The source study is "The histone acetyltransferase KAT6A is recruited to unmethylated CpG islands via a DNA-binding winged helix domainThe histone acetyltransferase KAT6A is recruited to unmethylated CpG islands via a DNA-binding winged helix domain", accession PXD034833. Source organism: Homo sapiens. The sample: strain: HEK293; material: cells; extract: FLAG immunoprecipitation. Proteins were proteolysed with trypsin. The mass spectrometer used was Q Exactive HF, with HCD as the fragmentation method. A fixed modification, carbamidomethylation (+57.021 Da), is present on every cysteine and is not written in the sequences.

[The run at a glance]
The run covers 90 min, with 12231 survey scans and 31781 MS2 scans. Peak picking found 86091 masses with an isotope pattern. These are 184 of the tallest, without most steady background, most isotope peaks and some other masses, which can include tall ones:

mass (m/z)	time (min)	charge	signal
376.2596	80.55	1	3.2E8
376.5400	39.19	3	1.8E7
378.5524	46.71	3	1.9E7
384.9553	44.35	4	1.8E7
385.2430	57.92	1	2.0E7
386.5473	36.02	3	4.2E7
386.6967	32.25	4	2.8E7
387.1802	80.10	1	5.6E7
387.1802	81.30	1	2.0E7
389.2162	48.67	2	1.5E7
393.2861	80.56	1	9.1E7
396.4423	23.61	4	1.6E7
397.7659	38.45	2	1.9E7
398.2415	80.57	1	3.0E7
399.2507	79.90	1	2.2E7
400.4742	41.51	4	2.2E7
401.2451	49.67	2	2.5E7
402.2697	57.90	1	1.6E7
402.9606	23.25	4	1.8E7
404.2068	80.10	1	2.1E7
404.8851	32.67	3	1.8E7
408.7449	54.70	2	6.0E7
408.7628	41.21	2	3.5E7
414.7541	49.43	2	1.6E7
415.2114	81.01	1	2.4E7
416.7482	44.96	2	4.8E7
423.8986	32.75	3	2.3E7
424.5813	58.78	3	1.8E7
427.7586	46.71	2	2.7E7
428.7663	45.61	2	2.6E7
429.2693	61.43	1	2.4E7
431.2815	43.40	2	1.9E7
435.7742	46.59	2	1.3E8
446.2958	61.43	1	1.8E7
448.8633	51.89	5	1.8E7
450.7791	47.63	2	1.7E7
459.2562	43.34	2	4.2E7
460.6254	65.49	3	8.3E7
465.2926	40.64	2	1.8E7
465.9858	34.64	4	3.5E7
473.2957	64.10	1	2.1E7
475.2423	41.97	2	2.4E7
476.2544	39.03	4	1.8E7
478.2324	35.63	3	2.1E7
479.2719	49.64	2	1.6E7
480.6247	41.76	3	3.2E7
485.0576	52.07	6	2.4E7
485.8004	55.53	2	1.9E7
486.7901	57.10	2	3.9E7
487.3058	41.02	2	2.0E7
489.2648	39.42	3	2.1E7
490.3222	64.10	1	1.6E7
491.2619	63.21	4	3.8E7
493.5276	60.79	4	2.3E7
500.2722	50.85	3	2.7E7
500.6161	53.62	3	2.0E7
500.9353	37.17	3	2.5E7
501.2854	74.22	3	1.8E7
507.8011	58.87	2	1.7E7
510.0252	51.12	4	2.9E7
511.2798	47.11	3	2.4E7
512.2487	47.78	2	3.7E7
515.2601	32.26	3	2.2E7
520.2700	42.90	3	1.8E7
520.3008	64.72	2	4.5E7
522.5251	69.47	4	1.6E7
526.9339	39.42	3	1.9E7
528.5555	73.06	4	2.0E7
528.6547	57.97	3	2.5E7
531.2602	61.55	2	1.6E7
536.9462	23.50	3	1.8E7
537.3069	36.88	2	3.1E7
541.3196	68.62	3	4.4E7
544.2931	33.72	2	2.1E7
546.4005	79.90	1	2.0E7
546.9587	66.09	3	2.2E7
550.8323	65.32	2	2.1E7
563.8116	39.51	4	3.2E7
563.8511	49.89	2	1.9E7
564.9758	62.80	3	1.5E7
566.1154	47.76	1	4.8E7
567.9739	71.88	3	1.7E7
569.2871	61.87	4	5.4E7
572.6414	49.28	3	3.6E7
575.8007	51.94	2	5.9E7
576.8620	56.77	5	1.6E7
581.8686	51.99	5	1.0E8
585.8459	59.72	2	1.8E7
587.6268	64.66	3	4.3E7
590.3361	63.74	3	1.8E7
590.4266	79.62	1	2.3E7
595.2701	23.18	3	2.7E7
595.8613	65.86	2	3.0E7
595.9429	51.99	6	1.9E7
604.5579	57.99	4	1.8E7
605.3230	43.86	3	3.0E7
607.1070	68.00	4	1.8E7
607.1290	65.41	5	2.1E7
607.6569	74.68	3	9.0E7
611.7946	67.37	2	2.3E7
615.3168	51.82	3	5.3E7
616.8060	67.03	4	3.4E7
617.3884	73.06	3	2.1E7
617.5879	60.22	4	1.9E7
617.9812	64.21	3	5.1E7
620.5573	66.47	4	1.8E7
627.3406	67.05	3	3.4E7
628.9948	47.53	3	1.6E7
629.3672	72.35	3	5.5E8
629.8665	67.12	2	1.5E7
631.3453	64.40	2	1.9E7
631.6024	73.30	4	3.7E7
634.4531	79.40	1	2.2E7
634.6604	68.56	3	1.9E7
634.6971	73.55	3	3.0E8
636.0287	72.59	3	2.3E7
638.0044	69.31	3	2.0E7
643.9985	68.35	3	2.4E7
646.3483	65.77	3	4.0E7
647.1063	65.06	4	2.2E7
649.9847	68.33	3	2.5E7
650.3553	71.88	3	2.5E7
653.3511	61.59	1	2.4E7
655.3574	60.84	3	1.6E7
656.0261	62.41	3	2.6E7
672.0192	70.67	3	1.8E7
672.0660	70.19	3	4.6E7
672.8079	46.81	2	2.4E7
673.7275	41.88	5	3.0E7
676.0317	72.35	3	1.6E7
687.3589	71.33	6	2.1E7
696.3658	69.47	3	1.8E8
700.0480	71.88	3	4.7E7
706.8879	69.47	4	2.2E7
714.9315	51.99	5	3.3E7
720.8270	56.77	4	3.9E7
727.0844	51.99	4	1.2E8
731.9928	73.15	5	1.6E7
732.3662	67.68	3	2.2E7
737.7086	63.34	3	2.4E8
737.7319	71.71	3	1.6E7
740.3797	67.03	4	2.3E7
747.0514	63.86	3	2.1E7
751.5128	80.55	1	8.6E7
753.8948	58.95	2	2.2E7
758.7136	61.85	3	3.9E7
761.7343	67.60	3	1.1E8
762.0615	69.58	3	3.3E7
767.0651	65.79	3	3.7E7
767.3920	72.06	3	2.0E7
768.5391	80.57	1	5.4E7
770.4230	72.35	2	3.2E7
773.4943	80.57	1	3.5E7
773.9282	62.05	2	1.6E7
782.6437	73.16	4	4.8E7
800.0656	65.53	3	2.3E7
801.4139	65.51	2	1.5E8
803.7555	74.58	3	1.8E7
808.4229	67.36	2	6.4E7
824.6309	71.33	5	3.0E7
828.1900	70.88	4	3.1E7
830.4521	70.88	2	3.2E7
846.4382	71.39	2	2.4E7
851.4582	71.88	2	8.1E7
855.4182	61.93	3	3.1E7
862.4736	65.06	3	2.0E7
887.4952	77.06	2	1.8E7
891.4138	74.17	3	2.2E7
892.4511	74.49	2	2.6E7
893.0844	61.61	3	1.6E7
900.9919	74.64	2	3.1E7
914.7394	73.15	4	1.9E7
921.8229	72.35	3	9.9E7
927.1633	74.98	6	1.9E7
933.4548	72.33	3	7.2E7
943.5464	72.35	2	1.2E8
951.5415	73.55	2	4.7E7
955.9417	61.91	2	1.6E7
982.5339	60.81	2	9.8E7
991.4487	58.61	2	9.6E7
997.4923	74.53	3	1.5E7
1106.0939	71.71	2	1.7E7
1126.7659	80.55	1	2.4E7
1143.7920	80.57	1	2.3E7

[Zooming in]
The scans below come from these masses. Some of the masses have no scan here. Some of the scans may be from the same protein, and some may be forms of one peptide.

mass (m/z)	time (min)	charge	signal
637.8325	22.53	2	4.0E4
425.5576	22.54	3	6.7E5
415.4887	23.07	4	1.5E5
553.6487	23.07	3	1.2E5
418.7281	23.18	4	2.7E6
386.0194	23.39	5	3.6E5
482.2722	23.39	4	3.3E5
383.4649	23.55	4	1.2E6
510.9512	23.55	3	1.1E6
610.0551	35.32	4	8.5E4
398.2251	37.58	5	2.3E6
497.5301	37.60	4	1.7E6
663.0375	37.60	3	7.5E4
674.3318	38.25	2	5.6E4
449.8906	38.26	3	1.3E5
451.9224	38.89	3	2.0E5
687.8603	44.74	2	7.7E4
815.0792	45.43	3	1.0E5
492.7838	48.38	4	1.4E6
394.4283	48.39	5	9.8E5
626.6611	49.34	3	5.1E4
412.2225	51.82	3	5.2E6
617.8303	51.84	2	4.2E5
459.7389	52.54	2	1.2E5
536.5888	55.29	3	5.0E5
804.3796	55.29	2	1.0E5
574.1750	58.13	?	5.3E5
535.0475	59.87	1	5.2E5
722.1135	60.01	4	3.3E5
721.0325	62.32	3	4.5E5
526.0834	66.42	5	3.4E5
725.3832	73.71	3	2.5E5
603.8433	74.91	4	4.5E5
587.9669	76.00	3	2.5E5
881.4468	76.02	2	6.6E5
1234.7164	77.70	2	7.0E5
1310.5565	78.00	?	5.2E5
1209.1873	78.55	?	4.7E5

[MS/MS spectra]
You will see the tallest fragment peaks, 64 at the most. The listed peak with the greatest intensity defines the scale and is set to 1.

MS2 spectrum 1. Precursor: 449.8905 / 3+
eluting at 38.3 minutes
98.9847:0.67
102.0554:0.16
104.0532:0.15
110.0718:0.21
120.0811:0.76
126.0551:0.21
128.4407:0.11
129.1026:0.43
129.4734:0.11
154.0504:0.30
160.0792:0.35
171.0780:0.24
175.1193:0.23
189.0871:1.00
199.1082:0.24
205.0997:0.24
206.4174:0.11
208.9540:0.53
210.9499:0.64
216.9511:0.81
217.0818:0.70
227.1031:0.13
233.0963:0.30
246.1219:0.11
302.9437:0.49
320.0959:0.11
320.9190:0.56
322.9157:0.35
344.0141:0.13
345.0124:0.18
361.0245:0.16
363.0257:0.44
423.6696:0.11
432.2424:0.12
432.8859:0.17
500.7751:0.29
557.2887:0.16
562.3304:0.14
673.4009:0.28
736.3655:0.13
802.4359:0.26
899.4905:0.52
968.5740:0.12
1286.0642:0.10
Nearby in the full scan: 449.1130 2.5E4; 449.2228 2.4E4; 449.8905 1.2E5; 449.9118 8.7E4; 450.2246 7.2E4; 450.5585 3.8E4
Ion assignments: y(1) (175.1193) | y(5) (673.4009) | y(6) (802.4359) | y(7) (899.4905) | y(8)++ (500.7751) | b(2) (217.0818) | y(9)-H2O++ (557.2887) | a(2) (189.0871) | E immonium (102.0554) | M immonium (104.0532)
Peptide call: SEMTPEELQKR, probability 0.99
From: Small nuclear ribonucleoprotein Sm D2 (SNRPD2, P62316)

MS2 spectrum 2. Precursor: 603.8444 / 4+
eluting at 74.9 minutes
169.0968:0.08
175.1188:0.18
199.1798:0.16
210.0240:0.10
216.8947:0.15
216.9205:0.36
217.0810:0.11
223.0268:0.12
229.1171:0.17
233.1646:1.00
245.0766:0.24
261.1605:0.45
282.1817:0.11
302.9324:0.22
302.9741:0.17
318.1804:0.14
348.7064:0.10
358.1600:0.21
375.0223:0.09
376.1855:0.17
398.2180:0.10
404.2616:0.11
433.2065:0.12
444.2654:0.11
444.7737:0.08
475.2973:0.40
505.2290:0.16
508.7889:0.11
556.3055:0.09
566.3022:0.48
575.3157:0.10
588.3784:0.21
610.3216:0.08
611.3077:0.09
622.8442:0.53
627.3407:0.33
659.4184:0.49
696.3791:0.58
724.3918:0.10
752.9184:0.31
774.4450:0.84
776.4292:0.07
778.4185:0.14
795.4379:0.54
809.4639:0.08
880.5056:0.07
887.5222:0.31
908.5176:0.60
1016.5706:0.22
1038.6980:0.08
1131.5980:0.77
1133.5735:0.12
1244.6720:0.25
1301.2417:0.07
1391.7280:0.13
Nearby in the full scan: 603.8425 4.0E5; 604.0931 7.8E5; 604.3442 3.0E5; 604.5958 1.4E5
Ion assignments: y(1) (175.1188) | y(3) (404.2616) | y(4) (475.2973) | y(5) (588.3784) | y(6) (659.4184) | y(7) (774.4450) | y(8) (887.5222) | y(8)++ (444.2654) | y(9) (1016.5706) | y(9)++ (508.7889) | y(10) (1131.5980) | y(10)++ (566.3022) | y(11) (1244.6720) | y(11)++ (622.8442) | y(12)++ (696.3791) | y(13)++ (752.9184) | y(14)++ (809.4639) | b(5) (556.3055) | b(6) (627.3407) | b(7) (724.3918) | b(8) (795.4379) | b(8)++ (398.2180) | b(9) (908.5176) | b(6)-NH3 (610.3216) | b(8)-NH3 (778.4185) | internal AP (169.0968) | internal DE-CO (217.0810) | internal ID (229.1171) | internal IF-CO (233.1646) | internal DE (245.0766) | internal IF (261.1605) | internal PAI (282.1817) | internal IDE (358.1600) | internal FID (376.1855) | internal FIDE (505.2290)
Peptide call: LAKENAPAIIFIDEIDAIATKR, probability 0.99
From: 26S proteasome regulatory subunit 6B (PSMC4, P43686)

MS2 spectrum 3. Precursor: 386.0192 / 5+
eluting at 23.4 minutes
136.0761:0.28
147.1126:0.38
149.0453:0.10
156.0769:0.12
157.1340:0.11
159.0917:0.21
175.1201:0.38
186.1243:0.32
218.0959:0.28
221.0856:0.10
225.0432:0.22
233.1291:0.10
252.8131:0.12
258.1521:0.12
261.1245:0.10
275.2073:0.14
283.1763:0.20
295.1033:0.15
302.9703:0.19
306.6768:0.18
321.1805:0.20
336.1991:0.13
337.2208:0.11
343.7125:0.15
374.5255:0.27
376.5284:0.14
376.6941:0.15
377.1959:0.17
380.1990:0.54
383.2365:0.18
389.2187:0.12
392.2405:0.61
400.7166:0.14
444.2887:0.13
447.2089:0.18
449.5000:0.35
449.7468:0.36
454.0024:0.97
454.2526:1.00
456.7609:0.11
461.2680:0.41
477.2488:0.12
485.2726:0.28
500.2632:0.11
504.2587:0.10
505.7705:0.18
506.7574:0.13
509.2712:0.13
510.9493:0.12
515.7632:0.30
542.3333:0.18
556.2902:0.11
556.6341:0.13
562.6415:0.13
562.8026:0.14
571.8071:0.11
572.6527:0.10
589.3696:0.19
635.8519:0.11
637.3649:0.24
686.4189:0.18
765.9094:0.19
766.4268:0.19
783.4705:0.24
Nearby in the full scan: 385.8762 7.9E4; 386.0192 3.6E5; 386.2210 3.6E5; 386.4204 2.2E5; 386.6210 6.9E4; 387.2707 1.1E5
Ion assignments: y(1) (147.1126) | y(2) (275.2073) | y(4) (461.2680) | y(5) (589.3696) | y(6) (686.4189) | y(6)++ (343.7125) | y(7) (783.4705) | y(7)++ (392.2405) | y(8)++ (456.7609) | y(10)++ (571.8071) | y(11)++ (635.8519) | y(13)++ (765.9094) | y(13)+++ (510.9493) | y(15)+++ (572.6527) | y(7)-H2O++ (383.2365) | y(10)-H2O++ (562.8026) | internal PGK (283.1763) | internal KPY (389.2187) | internal PPKGE (509.2712) | internal PPKGEK (637.3649) | Y immonium (136.0761)
Peptide call: IPGKPYKETEPPKGEKK, probability 0.99
From: AF4/FMR2 family member 4 (AFF4, Q9UHB7)

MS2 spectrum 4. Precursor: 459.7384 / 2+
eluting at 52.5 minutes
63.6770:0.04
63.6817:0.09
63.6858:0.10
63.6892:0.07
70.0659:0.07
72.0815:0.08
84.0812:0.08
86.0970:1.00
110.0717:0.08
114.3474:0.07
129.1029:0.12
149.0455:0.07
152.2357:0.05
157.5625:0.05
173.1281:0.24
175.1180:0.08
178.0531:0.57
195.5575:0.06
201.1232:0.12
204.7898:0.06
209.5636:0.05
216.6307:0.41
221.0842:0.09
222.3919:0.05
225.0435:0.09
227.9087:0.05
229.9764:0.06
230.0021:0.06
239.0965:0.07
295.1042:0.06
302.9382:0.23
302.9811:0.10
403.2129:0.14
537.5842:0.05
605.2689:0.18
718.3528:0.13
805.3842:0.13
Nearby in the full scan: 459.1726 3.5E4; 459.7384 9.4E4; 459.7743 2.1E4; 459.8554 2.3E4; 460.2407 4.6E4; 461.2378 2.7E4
Ion assignments: y(1) (175.1180) | y(3) (403.2129) | y(5) (605.2689) | y(6) (718.3528) | y(7) (805.3842) | b(2) (201.1232) | a(2) (173.1281) | P immonium (70.0659) | L/I immonium (86.0970)
Peptide call: ISLSDMPR, probability 0.99
From: MYND-type zinc finger-containing chromatin reader ZMYND8 (ZMYND8, Q9ULU4)

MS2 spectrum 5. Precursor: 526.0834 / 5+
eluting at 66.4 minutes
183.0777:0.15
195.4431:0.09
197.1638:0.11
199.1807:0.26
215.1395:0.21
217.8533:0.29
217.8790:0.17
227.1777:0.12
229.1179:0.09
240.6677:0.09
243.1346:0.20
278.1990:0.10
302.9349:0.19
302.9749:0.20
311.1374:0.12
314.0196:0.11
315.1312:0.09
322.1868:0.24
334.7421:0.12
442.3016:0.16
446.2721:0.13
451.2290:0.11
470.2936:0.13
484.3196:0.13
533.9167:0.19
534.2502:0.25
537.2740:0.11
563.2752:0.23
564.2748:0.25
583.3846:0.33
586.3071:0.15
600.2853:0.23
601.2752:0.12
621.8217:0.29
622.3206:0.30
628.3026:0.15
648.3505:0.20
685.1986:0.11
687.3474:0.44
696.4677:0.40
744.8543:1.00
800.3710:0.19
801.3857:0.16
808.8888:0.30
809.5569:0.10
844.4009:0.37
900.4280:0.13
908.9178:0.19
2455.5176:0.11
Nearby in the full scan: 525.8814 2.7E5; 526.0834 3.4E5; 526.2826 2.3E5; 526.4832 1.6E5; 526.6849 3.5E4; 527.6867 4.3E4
Ion assignments: no assignments
Peptide call: none found

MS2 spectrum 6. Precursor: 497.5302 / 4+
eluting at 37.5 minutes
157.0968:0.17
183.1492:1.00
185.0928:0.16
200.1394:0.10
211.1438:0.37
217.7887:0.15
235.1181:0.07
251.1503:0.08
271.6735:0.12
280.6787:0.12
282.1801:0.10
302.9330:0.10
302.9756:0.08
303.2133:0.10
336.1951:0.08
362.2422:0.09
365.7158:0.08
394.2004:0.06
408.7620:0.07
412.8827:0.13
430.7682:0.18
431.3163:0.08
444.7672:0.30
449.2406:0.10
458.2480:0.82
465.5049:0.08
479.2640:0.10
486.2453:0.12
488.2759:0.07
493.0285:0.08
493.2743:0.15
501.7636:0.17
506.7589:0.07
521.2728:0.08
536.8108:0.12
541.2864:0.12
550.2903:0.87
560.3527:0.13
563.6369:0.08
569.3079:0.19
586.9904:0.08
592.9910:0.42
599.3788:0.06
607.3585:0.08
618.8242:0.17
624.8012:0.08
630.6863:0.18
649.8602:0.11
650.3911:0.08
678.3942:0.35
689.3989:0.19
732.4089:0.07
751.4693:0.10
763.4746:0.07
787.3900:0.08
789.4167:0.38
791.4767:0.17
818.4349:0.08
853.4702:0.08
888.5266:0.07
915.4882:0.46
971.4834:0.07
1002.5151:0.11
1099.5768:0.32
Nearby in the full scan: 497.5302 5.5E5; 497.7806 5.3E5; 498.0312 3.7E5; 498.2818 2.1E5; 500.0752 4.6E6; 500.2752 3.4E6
Ion assignments: y(2) (303.2133) | y(4) (560.3527) | y(4)++ (280.6787) | y(5) (689.3989) | y(6) (818.4349) | y(7) (915.4882) | y(7)++ (458.2480) | y(8) (1002.5151) | y(8)++ (501.7636) | y(9) (1099.5768) | y(9)++ (550.2903) | y(10)++ (618.8242) | y(10)+++ (412.8827) | y(12)+++ (488.2759) | y(13)++ (789.4167) | y(14)++ (853.4702) | y(14)+++ (569.3079) | y(15)+++ (592.9910) | y(16)+++ (630.6863) | b(2) (211.1438) | b(3) (282.1801) | b(7) (751.4693) | b(8) (888.5266) | b(8)++ (444.7672) | b(10)++ (536.8108) | b(12)++ (649.8602) | y(4)-H2O++ (271.6735) | y(5)-H2O++ (336.1951) | y(7)-H2O++ (449.2406) | y(9)-H2O++ (541.2864) | a(2) (183.1492) | precursor-H2O++++ (493.0285) | precursor-NH3++++ (493.2743) | internal PS-CO (157.0968) | internal PS (185.0928) | internal AK (200.1394) | internal HP (235.1181) | internal LH (251.1503) | internal DLLH (479.2640)
Peptide call: PLAKDLLHPSPEEEKRK, probability 0.99
From: Small ribosomal subunit protein eS27 (RPS27, P42677)

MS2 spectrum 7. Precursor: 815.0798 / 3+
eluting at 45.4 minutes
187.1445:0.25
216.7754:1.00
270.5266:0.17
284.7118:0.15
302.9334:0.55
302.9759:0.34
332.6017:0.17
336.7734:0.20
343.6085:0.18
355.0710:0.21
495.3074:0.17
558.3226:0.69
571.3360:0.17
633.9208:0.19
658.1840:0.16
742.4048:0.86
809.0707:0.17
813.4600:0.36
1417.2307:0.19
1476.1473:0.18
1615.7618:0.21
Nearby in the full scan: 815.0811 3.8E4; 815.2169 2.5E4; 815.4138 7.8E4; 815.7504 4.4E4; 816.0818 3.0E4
Ion assignments: y(6) (558.3226) | y(8) (742.4048) | y(9) (813.4600) | a(2) (187.1445) | precursor-H2O+++ (809.0707)
Peptide call: TLTEHLKNSYNNSQAPSPGLGSK, probability 0.60
From: AF4/FMR2 family member 4 (AFF4, Q9UHB7), if the peptide is right

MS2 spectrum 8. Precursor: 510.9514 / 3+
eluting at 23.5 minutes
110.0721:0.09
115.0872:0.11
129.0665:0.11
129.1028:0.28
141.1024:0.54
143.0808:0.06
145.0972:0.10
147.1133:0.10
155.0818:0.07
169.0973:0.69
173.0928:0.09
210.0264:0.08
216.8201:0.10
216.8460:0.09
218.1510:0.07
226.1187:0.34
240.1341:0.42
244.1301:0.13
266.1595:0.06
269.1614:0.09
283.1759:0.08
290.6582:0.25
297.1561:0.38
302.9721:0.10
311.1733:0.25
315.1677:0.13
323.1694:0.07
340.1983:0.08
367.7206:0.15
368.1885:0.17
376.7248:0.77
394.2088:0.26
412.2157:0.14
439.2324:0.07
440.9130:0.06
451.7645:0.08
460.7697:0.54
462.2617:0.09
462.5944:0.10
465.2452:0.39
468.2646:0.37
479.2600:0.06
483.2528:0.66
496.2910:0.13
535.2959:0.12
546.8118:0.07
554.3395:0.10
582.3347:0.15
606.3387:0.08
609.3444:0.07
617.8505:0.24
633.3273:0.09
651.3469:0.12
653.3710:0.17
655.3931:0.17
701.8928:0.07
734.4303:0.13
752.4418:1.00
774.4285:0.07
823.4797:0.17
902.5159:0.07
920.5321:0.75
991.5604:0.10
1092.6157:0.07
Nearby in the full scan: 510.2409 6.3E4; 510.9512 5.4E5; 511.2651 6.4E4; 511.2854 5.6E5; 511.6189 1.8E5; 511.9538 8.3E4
Ion assignments: y(1) (147.1133) | y(2) (218.1510) | y(5) (554.3395) | y(6) (655.3931) | y(7) (752.4418) | y(7)++ (376.7248) | y(8) (823.4797) | y(9) (920.5321) | y(9)++ (460.7697) | y(10) (991.5604) | y(10)++ (496.2910) | y(11) (1092.6157) | y(11)++ (546.8118) | y(12)++ (582.3347) | y(13)++ (617.8505) | y(14)++ (653.3710) | y(15)++ (701.8928) | y(15)+++ (468.2646) | b(2) (129.0665) | b(3) (226.1187) | b(4) (297.1561) | b(5) (368.1885) | b(6) (439.2324) | y(1)-H2O (129.1028) | y(5)-NH3++ (269.1614) | y(7)-H2O (734.4303) | y(7)-H2O++ (367.7206) | y(9)-H2O (902.5159) | y(9)-H2O++ (451.7645) | y(13)-NH3++ (609.3444) | a(5) (340.1983) | internal AA-CO (115.0872) | internal AP-CO (141.1024) | internal AA (143.0808) | internal AT-CO (145.0972) | internal AT-H2O (155.0818) | internal AP (169.0973) | internal AT (173.0928) | internal APA (240.1341) | internal AAT (244.1301) | internal HK (266.1595) | internal APAA (311.1733) | internal AAAT (315.1677) | internal PTAHK (535.2959) | internal PTAHKA (606.3387) | H immonium (110.0721)
Peptide call: GAPAAATAPAPTAHKAK, probability 0.99
From: Histone H1.10 (H1-10, Q92522)

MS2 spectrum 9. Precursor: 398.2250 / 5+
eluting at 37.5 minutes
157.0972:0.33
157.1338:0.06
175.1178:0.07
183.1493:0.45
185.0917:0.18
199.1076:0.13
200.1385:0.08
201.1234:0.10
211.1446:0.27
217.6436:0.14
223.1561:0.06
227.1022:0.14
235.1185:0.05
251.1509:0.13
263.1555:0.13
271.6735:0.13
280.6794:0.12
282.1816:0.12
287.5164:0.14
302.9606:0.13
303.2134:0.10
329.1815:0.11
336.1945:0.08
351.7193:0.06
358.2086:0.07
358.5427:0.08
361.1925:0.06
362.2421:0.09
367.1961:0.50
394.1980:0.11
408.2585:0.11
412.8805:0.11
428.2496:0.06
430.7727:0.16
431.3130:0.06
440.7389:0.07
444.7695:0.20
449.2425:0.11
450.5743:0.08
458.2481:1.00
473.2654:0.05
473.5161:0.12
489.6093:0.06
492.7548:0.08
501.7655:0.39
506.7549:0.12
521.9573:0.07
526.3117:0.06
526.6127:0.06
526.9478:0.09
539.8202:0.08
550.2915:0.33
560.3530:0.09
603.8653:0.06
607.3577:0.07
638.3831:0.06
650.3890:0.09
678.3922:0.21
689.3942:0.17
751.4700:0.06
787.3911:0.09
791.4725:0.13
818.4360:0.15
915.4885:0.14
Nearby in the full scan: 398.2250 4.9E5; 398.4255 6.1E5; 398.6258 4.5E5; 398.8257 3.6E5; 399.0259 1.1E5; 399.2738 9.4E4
The same neutral mass as scan 6, in a different charge state and at about the same time. Recurring here: that scan's y(4)++, y(5), y(6), y(7), y(7)++, y(8)++, y(9)++ and y(10)+++.
Ion assignments: y(2) (303.2134) | y(3) (431.3130) | y(4) (560.3530) | y(4)++ (280.6794) | y(5) (689.3942) | y(6) (818.4360) | y(7) (915.4885) | y(7)++ (458.2481) | y(8)++ (501.7655) | y(9)++ (550.2915) | y(9)+++ (367.1961) | y(10)+++ (412.8805) | y(11)+++ (450.5743) | y(13)+++ (526.6127) | b(2) (211.1446) | b(3) (282.1816) | b(5)++ (263.1555) | b(6) (638.3831) | b(7) (751.4700) | b(8)++ (444.7695) | b(10)+++ (358.2086) | y(4)-H2O++ (271.6735) | y(5)-H2O++ (336.1945) | y(7)-H2O++ (449.2425) | y(8)-H2O++ (492.7548) | a(2) (183.1493) | internal PS-CO (157.0972) | internal PS (185.0917) | internal PE-CO (199.1076) | internal AK (200.1385) | internal LH-CO (223.1561) | internal PE (227.1022) | internal HP (235.1185) | internal LH (251.1509) | internal LAKD (428.2496) | b(10)+++ M+1 (358.5427) | y(13)+++ M+1 (526.9478)
Peptide call: PLAKDLLHPSPEEEKRK, probability 0.99
From: Small ribosomal subunit protein eS27 (RPS27, P42677)

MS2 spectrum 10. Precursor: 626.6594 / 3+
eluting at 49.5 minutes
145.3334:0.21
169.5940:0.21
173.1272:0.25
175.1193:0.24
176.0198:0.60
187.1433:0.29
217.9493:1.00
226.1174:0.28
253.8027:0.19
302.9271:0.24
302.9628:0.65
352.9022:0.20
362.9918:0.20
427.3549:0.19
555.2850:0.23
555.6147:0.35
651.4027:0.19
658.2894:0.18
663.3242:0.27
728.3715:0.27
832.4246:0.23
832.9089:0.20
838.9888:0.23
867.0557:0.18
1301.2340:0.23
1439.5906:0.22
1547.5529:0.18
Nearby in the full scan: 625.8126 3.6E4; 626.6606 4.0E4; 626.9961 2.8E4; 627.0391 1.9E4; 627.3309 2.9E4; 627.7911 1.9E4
Ion assignments: no assignments
Peptide call: none found

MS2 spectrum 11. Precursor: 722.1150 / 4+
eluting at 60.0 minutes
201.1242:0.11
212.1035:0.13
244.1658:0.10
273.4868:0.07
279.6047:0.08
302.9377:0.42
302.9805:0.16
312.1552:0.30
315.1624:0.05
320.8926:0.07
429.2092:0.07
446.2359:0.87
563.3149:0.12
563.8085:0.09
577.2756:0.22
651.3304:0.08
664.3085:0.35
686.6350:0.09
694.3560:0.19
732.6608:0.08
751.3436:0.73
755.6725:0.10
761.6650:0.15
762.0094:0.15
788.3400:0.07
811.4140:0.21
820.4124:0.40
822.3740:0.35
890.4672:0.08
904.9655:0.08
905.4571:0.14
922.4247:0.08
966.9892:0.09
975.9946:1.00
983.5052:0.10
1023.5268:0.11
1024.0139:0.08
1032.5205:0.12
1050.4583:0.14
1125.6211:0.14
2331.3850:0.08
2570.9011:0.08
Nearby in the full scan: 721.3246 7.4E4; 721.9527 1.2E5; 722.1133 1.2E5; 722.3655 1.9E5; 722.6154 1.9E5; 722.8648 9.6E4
Ion assignments: y(4) (446.2359) | y(5) (577.2756) | y(6) (664.3085) | y(7) (751.3436) | y(8) (822.3740) | y(19)++ (1024.0139) | b(16)++ (820.4124) | b(19)++ (975.9946) | b(20)++ (1032.5205) | y(4)-NH3 (429.2092) | b(16)-H2O++ (811.4140) | b(19)-H2O++ (966.9892) | b(20)-H2O++ (1023.5268) | internal PVD (312.1552)
Peptide call: AAAEEPRGGLKIESETPVDLASSMPSSR, probability 0.90
From: AF4/FMR2 family member 4 (AFF4, Q9UHB7)

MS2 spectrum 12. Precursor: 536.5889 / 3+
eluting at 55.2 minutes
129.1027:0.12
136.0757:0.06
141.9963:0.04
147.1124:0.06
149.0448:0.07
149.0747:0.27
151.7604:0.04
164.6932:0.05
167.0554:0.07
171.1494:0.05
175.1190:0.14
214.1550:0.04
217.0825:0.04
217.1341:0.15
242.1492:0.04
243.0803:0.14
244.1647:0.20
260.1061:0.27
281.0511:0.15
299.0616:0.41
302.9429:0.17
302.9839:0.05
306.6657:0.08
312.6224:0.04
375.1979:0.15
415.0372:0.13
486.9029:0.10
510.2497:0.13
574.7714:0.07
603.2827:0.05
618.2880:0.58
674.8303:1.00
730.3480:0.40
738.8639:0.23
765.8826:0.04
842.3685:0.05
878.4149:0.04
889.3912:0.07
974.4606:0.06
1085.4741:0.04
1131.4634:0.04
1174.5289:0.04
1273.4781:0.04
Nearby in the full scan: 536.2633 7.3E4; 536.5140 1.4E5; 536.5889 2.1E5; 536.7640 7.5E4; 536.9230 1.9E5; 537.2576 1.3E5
Ion assignments: y(1) (175.1190) | y(3) (375.1979) | y(8)++ (510.2497) | y(9)++ (574.7714) | y(10)++ (618.2880) | y(11)++ (674.8303) | y(12)++ (738.8639) | b(2) (260.1061) | y(7)-NH3 (889.3912) | y(12)-NH3++ (730.3480) | b(2)-NH3 (243.0803) | internal QL-CO (214.1550) | internal SE (217.0825) | internal QL (242.1492)
Peptide call: MQLSEIMERDAER, probability 0.99
From: Nucleolar protein 14 (NOP14, P78316)

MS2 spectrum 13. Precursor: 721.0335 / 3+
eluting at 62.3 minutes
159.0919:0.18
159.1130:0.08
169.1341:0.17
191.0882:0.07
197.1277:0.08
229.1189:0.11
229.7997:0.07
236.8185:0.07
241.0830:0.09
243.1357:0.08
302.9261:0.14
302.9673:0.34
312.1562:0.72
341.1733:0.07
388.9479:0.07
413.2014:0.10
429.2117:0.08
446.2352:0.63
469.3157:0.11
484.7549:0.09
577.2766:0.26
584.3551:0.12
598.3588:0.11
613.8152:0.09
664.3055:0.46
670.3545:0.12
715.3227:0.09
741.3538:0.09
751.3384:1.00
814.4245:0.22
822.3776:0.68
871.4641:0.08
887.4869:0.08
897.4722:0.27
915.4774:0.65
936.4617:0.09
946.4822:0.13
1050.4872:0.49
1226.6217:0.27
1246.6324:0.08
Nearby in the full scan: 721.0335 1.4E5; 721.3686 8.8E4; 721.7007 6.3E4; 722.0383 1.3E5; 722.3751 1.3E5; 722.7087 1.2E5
Against scan 11, the neutral mass is about 724.35 Da lighter. Shared peaks include that scan's y(4), y(5), y(6), y(7) and y(8). Shifted by that mass, divided by the ion's charge: that scan's b(19)++ to 613.8152 (b(12)++ here), b(20)++ to 670.3545 (b(13)++ here).
Ion assignments: y(4) (446.2352) | y(5) (577.2766) | y(6) (664.3055) | y(7) (751.3384) | y(8) (822.3776) | y(10) (1050.4872) | b(5) (469.3157) | b(6) (598.3588) | b(8) (814.4245) | b(9) (915.4774) | b(12) (1226.6217) | b(12)++ (613.8152) | b(13)++ (670.3545) | y(4)-NH3 (429.2117) | b(9)-H2O (897.4722) | a(9) (887.4869) | internal PV-CO (169.1341) | internal PV (197.1277) | internal DL (229.1189) | internal IE (243.1357) | internal PVD (312.1562) | internal TPVD (413.2014)
Peptide call: GGLKIESETPVDLASSMPSSR, probability 0.99
From: AF4/FMR2 family member 4 (AFF4, Q9UHB7)

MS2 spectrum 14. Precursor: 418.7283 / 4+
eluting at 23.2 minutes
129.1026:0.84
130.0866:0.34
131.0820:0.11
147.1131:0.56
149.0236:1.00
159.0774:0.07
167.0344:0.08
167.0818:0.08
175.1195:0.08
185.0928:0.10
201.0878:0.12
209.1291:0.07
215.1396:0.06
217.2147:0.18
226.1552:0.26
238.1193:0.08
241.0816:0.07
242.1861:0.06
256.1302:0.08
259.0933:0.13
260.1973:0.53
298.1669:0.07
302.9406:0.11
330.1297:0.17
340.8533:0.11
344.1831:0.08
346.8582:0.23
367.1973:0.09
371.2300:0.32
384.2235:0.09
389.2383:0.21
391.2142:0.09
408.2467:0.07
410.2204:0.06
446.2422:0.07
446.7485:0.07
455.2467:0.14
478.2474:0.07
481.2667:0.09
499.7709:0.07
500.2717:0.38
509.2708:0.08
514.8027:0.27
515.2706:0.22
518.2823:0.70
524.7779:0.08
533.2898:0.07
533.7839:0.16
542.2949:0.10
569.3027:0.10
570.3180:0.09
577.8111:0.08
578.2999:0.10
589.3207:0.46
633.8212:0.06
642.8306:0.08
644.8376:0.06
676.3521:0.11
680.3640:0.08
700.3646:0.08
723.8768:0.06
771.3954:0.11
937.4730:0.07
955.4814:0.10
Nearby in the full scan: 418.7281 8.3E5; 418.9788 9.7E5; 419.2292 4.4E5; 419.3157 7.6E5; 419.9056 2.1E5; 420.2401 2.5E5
Ion assignments: y(1) (147.1131) | y(2) (260.1973) | y(3) (389.2383) | y(4) (518.2823) | y(5) (589.3207) | y(6) (676.3521) | y(12)++ (644.8376) | y(13)++ (680.3640) | y(14)++ (723.8768) | y(15)+++ (515.2706) | b(2) (226.1552) | b(4) (384.2235) | b(11)++ (542.2949) | b(12)++ (577.8111) | b(15)+++ (509.2708) | y(1)-H2O (129.1026) | y(1)-NH3 (130.0866) | y(2)-H2O (242.1861) | y(3)-H2O (371.2300) | y(4)-H2O (500.2717) | b(2)-NH3 (209.1291) | b(4)-NH3 (367.1973) | b(9)-NH3++ (446.7485) | b(11)-H2O++ (533.2898) | b(11)-NH3++ (533.7839) | b(12)-NH3++ (569.3027) | b(13)-NH3++ (633.8212) | internal SA-CO (131.0820) | internal SA (159.0774) | internal PS-H2O (167.0818) | internal PS (185.0928) | internal AE (201.0878) | internal PSA-H2O (238.1193) | internal EE-H2O (241.0816) | internal PSA (256.1302) | internal EE (259.0933) | internal AEE (330.1297)
Peptide call: KPSAPKKGDSSAEELK, probability 0.99
From: Large ribosomal subunit protein eL13 (RPL13, P26373)

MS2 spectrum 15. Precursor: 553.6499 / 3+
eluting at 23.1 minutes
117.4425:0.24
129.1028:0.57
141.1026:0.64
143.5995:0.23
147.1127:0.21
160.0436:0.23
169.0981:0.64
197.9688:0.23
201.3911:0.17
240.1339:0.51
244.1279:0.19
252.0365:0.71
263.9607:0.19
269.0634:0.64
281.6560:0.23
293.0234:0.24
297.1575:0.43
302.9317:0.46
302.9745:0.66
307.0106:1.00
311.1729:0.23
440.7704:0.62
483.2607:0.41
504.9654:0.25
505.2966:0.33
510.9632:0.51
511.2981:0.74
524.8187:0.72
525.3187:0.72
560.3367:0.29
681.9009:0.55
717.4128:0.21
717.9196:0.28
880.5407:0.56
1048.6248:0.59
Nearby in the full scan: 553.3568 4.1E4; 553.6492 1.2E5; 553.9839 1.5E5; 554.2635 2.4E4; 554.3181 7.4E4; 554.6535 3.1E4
Against scan 8, this peptide measures about 128.10 Da heavier. Shared peaks include that scan's b(4) and y(1). Shifted by that mass, divided by the ion's charge: that scan's y(7) to 880.5407 (y(8) here), y(7)++ to 440.7704 (y(8)++ here), y(9) to 1048.6248 (y(10) here), y(9)++ to 524.8187 (y(10)++ here), y(10)++ to 560.3367 (y(11)++ here).
Ion assignments: y(1) (147.1127) | y(8) (880.5407) | y(8)++ (440.7704) | y(10) (1048.6248) | y(10)++ (524.8187) | y(11)++ (560.3367) | y(14)++ (681.9009) | y(15)++ (717.4128) | y(16)+++ (510.9632) | b(4) (297.1575) | y(1)-H2O (129.1028) | internal APA (240.1339) | internal AAT (244.1279) | internal APAA (311.1729) | internal PAAATA (483.2607) | y(16)+++ M+1 (511.2981) | y(10)++ M+1 (525.3187) | y(15)++ M+1 (717.9196)
Peptide call: GAPAAATAPAPTAHKAKK, probability 0.90
From: Histone H1.10 (H1-10, Q92522)

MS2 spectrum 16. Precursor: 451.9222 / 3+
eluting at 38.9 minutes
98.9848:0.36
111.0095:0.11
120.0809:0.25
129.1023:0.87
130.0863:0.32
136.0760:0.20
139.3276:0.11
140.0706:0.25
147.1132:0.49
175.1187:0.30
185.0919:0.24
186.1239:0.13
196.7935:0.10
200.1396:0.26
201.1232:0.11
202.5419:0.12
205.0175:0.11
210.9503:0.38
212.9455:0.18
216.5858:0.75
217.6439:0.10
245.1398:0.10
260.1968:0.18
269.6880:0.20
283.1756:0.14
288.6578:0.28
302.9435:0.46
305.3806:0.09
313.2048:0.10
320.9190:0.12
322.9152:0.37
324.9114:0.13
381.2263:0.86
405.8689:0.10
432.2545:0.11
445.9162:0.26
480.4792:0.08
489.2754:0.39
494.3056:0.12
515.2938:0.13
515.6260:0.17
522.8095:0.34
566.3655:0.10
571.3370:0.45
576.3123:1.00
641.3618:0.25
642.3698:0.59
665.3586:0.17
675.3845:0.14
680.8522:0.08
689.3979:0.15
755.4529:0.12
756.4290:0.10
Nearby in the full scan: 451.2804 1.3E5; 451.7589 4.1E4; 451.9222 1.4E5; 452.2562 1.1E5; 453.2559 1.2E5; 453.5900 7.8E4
Ion assignments: y(1) (175.1187) | y(3) (432.2545) | y(4) (489.2754) | y(4)++ (245.1398) | y(5) (576.3123) | y(5)++ (288.6578) | y(6) (689.3979) | y(9)++ (494.3056) | y(10)++ (522.8095) | y(11)++ (571.3370) | y(11)+++ (381.2263) | b(7) (665.3586) | a(2) (185.0919) | precursor-H2O+++ (445.9162) | internal PGK (283.1756) | internal PGKGLI (566.3655)
Peptide call: [Gln->pyro-Glu]-QTPGKGLISGKER, probability 0.99
From: Nucleolar protein 14 (NOP14, P78316)

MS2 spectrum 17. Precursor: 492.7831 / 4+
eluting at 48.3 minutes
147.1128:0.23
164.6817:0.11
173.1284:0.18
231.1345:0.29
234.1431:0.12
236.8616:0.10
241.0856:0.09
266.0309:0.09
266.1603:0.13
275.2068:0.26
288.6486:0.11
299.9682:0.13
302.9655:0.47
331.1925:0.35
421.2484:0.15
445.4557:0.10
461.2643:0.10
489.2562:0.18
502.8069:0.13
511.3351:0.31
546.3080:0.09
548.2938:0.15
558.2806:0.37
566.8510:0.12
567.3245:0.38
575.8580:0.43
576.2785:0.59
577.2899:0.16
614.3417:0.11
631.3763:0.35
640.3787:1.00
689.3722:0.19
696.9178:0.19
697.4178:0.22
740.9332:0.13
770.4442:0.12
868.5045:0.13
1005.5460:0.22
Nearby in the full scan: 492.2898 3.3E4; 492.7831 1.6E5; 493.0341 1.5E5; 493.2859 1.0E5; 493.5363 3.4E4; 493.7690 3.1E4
Ion assignments: y(1) (147.1128) | y(2) (275.2068) | y(9)++ (511.3351) | y(10)++ (575.8580) | y(11)++ (640.3787) | y(12)++ (696.9178) | b(5) (489.2562) | b(6)++ (288.6486) | b(7) (689.3722) | y(10)-H2O++ (566.8510) | y(11)-H2O++ (631.3763) | b(6)-H2O (558.2806) | a(5) (461.2643) | internal HK (266.1603) | y(12)++ M+1 (697.4178)
Peptide call: AGRGFSLEELRVAGIHKK, probability 0.90
From: Large ribosomal subunit protein eL13 (RPL13, P26373)

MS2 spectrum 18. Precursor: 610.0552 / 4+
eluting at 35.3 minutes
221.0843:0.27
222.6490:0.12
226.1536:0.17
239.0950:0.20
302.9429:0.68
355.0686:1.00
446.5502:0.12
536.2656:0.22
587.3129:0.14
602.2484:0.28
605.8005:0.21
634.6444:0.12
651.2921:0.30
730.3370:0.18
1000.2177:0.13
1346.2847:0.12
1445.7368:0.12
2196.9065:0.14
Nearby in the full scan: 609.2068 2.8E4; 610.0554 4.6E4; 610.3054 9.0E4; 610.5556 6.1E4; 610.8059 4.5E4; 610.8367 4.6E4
Ion assignments: y(4) (536.2656) | y(5) (651.2921) | b(5) (602.2484) | b(6) (730.3370) | b(16)+++ (634.6444) | precursor-NH3++++ (605.8005)
Peptide call: SENRDKKEKPKPDAYDMMVR, probability 0.60
From: Nucleolar protein 14 (NOP14, P78316), if the peptide is right

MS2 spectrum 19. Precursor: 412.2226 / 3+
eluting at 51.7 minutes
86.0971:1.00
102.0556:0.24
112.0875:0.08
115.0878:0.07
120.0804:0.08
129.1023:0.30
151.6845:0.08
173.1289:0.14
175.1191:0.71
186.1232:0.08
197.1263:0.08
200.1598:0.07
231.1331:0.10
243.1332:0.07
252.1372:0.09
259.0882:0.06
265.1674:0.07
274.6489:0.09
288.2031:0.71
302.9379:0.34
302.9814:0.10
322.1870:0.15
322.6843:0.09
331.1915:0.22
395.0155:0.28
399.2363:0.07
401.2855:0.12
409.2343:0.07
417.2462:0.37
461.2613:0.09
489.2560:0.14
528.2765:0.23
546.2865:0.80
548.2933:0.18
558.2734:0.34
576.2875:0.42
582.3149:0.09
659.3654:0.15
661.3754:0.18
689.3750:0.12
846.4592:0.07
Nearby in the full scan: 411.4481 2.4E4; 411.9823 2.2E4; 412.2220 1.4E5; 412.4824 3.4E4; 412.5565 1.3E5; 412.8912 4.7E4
Ion assignments: y(1) (175.1191) | y(2) (288.2031) | y(3) (417.2462) | y(4) (546.2865) | y(5) (659.3654) | y(10)++ (582.3149) | b(5) (489.2560) | b(6) (576.2875) | b(7) (689.3750) | y(3)-H2O (399.2363) | y(4)-H2O (528.2765) | b(6)-H2O (558.2734) | a(5) (461.2613) | a(6) (548.2933) | a(7) (661.3754) | internal LE (243.1332) | L/I immonium (86.0971) | E immonium (102.0556) | R-NH3 immonium (112.0875) | F immonium (120.0804)
Peptide call: AGRGFSLEELR, probability 0.99
From: Large ribosomal subunit protein eL13 (RPL13, P26373)

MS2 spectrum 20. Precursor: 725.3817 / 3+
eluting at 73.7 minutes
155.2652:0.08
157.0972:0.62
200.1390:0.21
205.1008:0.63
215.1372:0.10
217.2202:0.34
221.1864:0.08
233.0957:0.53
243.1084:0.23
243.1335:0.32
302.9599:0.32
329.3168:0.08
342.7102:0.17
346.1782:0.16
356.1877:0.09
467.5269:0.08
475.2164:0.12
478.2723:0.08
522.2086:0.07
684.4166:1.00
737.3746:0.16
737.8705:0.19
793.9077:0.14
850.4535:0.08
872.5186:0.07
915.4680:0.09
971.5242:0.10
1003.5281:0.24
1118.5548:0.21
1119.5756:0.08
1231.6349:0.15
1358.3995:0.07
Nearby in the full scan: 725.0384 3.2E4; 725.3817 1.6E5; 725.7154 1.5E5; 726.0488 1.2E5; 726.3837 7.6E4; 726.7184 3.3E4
Ion assignments: y(6) (684.4166) | y(6)++ (342.7102) | y(9) (1003.5281) | y(10) (1118.5548) | y(11) (1231.6349) | y(13)++ (737.3746) | y(14)++ (793.9077) | y(15)++ (850.4535) | y(17)++ (971.5242) | b(2) (233.0957) | b(3) (346.1782) | b(4) (475.2164) | a(2) (205.1008) | internal LE-CO (215.1372) | internal NQ (243.1084) | internal LE (243.1335) | y(13)++ M+1 (737.8705)
Peptide call: TMLELINQLDGFDPRGNIK, probability 0.99
From: 26S proteasome regulatory subunit 7 (PSMC2, P35998)

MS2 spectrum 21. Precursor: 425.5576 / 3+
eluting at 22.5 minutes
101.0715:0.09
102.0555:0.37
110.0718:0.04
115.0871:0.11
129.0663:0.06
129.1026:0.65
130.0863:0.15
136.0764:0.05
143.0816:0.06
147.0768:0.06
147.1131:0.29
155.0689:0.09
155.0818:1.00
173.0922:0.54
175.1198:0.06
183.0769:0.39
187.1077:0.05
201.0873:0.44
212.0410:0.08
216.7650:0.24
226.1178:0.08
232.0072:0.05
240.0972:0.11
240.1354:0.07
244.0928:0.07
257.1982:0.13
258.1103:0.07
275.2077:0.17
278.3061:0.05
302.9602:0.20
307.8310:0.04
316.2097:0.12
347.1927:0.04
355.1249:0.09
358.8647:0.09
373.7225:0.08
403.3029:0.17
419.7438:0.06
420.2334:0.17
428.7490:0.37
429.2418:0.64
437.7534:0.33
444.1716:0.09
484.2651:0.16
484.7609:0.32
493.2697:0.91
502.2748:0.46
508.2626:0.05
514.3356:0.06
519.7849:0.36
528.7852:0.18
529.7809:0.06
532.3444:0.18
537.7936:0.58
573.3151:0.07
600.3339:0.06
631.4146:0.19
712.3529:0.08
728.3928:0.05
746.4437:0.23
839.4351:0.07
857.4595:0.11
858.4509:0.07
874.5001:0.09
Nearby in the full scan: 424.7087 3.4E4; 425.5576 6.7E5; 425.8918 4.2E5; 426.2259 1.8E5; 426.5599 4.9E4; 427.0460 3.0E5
Ion assignments: y(1) (147.1131) | y(2) (275.2077) | y(3) (403.3029) | y(4) (532.3444) | y(5) (631.4146) | y(5)++ (316.2097) | y(6) (746.4437) | y(6)++ (373.7225) | y(7) (874.5001) | y(7)++ (437.7534) | y(8)++ (502.2748) | y(9)++ (537.7936) | y(9)+++ (358.8647) | y(10)++ (573.3151) | b(2) (201.0873) | y(1)-H2O (129.1026) | y(1)-NH3 (130.0863) | y(2)-H2O (257.1982) | y(4)-H2O (514.3356) | y(7)-H2O++ (428.7490) | y(7)-NH3++ (429.2418) | y(8)-H2O++ (493.2697) | y(9)-H2O++ (528.7852) | b(2)-H2O (183.0769) | a(1) (102.0555) | a(2) (173.0922) | internal AA-CO (115.0871) | internal AA (143.0816) | internal EQ-H2O (240.0972) | internal QD (244.0928) | internal EQ (258.1103) | internal AEQD (444.1716) | Q immonium (101.0715)
Peptide call: EAAEQDVEKKK, probability 0.99
From: Large ribosomal subunit protein eL13 (RPL13, P26373)

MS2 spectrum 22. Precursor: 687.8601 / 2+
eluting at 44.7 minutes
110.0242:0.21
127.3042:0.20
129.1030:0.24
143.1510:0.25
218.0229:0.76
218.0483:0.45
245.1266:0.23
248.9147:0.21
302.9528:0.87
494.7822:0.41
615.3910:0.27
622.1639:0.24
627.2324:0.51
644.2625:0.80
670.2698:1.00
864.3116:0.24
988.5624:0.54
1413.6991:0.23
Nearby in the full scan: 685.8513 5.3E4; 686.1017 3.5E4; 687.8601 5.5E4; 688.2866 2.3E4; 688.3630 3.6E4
Ion assignments: y(5) (615.3910) | y(8) (988.5624) | y(8)++ (494.7822) | a(3) (245.1266)
Peptide call: ANSNPFEVKVNR, probability 0.60
From: Nucleolar protein 14 (NOP14, P78316), if the peptide is right

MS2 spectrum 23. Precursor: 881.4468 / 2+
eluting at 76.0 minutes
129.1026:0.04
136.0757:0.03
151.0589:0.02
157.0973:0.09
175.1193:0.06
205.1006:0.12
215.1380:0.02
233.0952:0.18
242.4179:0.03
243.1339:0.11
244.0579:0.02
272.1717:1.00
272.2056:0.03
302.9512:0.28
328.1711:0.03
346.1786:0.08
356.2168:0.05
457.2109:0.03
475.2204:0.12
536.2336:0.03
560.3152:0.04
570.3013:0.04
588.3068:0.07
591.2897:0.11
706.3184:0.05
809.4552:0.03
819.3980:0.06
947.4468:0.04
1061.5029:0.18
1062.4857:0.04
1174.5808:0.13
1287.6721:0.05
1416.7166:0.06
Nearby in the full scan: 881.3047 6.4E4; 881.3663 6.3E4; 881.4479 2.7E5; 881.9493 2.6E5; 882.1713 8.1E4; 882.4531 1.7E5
Compared with scan 20, this peptide measures about 412.24 Da lighter. Recurring here: that scan's b(2), b(3) and b(4). Moved by the same mass: that scan's y(6) to 272.1717 (y(2) here), y(9) to 591.2897 (y(5) here), y(10) to 706.3184 (y(6) here), y(11) to 819.3980 (y(7) here).
Ion assignments: y(1) (175.1193) | y(2) (272.1717) | y(5) (591.2897) | y(6) (706.3184) | y(7) (819.3980) | y(8) (947.4468) | y(9) (1061.5029) | y(10) (1174.5808) | y(11) (1287.6721) | y(12) (1416.7166) | b(2) (233.0952) | b(3) (346.1786) | b(4) (475.2204) | b(5) (588.3068) | b(3)-H2O (328.1711) | b(4)-H2O (457.2109) | b(5)-H2O (570.3013) | a(2) (205.1006) | a(5) (560.3152) | internal LE-CO (215.1380) | internal LE (243.1339) | internal LEL (356.2168)
Peptide call: TMLELINQLDGFDPR, probability 0.99
From: 26S proteasome regulatory subunit 7 (PSMC2, P35998)

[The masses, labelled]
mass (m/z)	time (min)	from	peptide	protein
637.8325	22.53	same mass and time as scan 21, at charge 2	EAAEQDVEKKK	RPL13
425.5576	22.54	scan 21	EAAEQDVEKKK	RPL13
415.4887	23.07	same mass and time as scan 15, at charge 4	GAPAAATAPAPTAHKAKK	H1-10
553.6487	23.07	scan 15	GAPAAATAPAPTAHKAKK	H1-10
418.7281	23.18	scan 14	KPSAPKKGDSSAEELK	RPL13
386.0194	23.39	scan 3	IPGKPYKETEPPKGEKK	AFF4
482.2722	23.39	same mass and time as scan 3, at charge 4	IPGKPYKETEPPKGEKK	AFF4
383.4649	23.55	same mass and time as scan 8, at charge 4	GAPAAATAPAPTAHKAK	H1-10
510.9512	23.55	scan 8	GAPAAATAPAPTAHKAK	H1-10
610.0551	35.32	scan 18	SENRDKKEKPKPDAYDMMVR (uncertain)	NOP14, if the peptide is right
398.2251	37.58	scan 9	PLAKDLLHPSPEEEKRK	RPS27
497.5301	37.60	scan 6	PLAKDLLHPSPEEEKRK	RPS27
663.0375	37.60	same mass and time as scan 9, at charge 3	PLAKDLLHPSPEEEKRK	RPS27
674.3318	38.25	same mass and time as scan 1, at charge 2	SEMTPEELQKR	SNRPD2
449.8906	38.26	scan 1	SEMTPEELQKR	SNRPD2
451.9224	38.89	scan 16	[Gln->pyro-Glu]-QTPGKGLISGKER	NOP14
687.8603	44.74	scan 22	ANSNPFEVKVNR (uncertain)	NOP14, if the peptide is right
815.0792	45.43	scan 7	TLTEHLKNSYNNSQAPSPGLGSK (uncertain)	AFF4, if the peptide is right
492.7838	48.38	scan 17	AGRGFSLEELRVAGIHKK	RPL13
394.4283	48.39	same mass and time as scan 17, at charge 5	AGRGFSLEELRVAGIHKK	RPL13
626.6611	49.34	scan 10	unknown	-
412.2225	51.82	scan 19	AGRGFSLEELR	RPL13
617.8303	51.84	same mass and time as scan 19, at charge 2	AGRGFSLEELR	RPL13
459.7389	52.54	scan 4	ISLSDMPR	ZMYND8
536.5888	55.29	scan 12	MQLSEIMERDAER	NOP14
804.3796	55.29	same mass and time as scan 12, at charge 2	MQLSEIMERDAER	NOP14
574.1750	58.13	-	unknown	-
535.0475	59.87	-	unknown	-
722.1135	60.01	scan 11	AAAEEPRGGLKIESETPVDLASSMPSSR	AFF4
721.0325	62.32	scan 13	GGLKIESETPVDLASSMPSSR	AFF4
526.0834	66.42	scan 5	unknown	-
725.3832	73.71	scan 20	TMLELINQLDGFDPRGNIK	PSMC2
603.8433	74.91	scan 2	LAKENAPAIIFIDEIDAIATKR	PSMC4
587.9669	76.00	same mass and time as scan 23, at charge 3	TMLELINQLDGFDPR	PSMC2
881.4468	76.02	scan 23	TMLELINQLDGFDPR	PSMC2
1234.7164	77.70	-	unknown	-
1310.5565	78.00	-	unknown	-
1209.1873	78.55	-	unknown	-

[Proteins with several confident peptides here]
- Scans 3, 11 and 13: 3 peptides of AF4/FMR2 family member 4 (AFF4, Q9UHB7). These scans cover residues 573-600 and 726-742 of its 1163 residues. Scan 7 may belong here too.
- Scans 8 and 15: 2 peptides of Histone H1.10 (H1-10, Q92522). These scans cover residues 129-146 of its 213 residues.
- Scans 12 and 16: 2 peptides of Nucleolar protein 14 (NOP14, P78316). These scans cover residues 401-413 and 817-829 of its 857 residues. Scans 18 and 22 may belong here too.
- Scans 14, 17, 19 and 21: 4 peptides of Large ribosomal subunit protein eL13 (RPL13, P26373). These scans cover residues 72-89, 130-145 and 201-211 of its 211 residues.
- Scans 20 and 23: 2 peptides of 26S proteasome regulatory subunit 7 (PSMC2, P35998). These scans cover residues 298-316 of its 433 residues.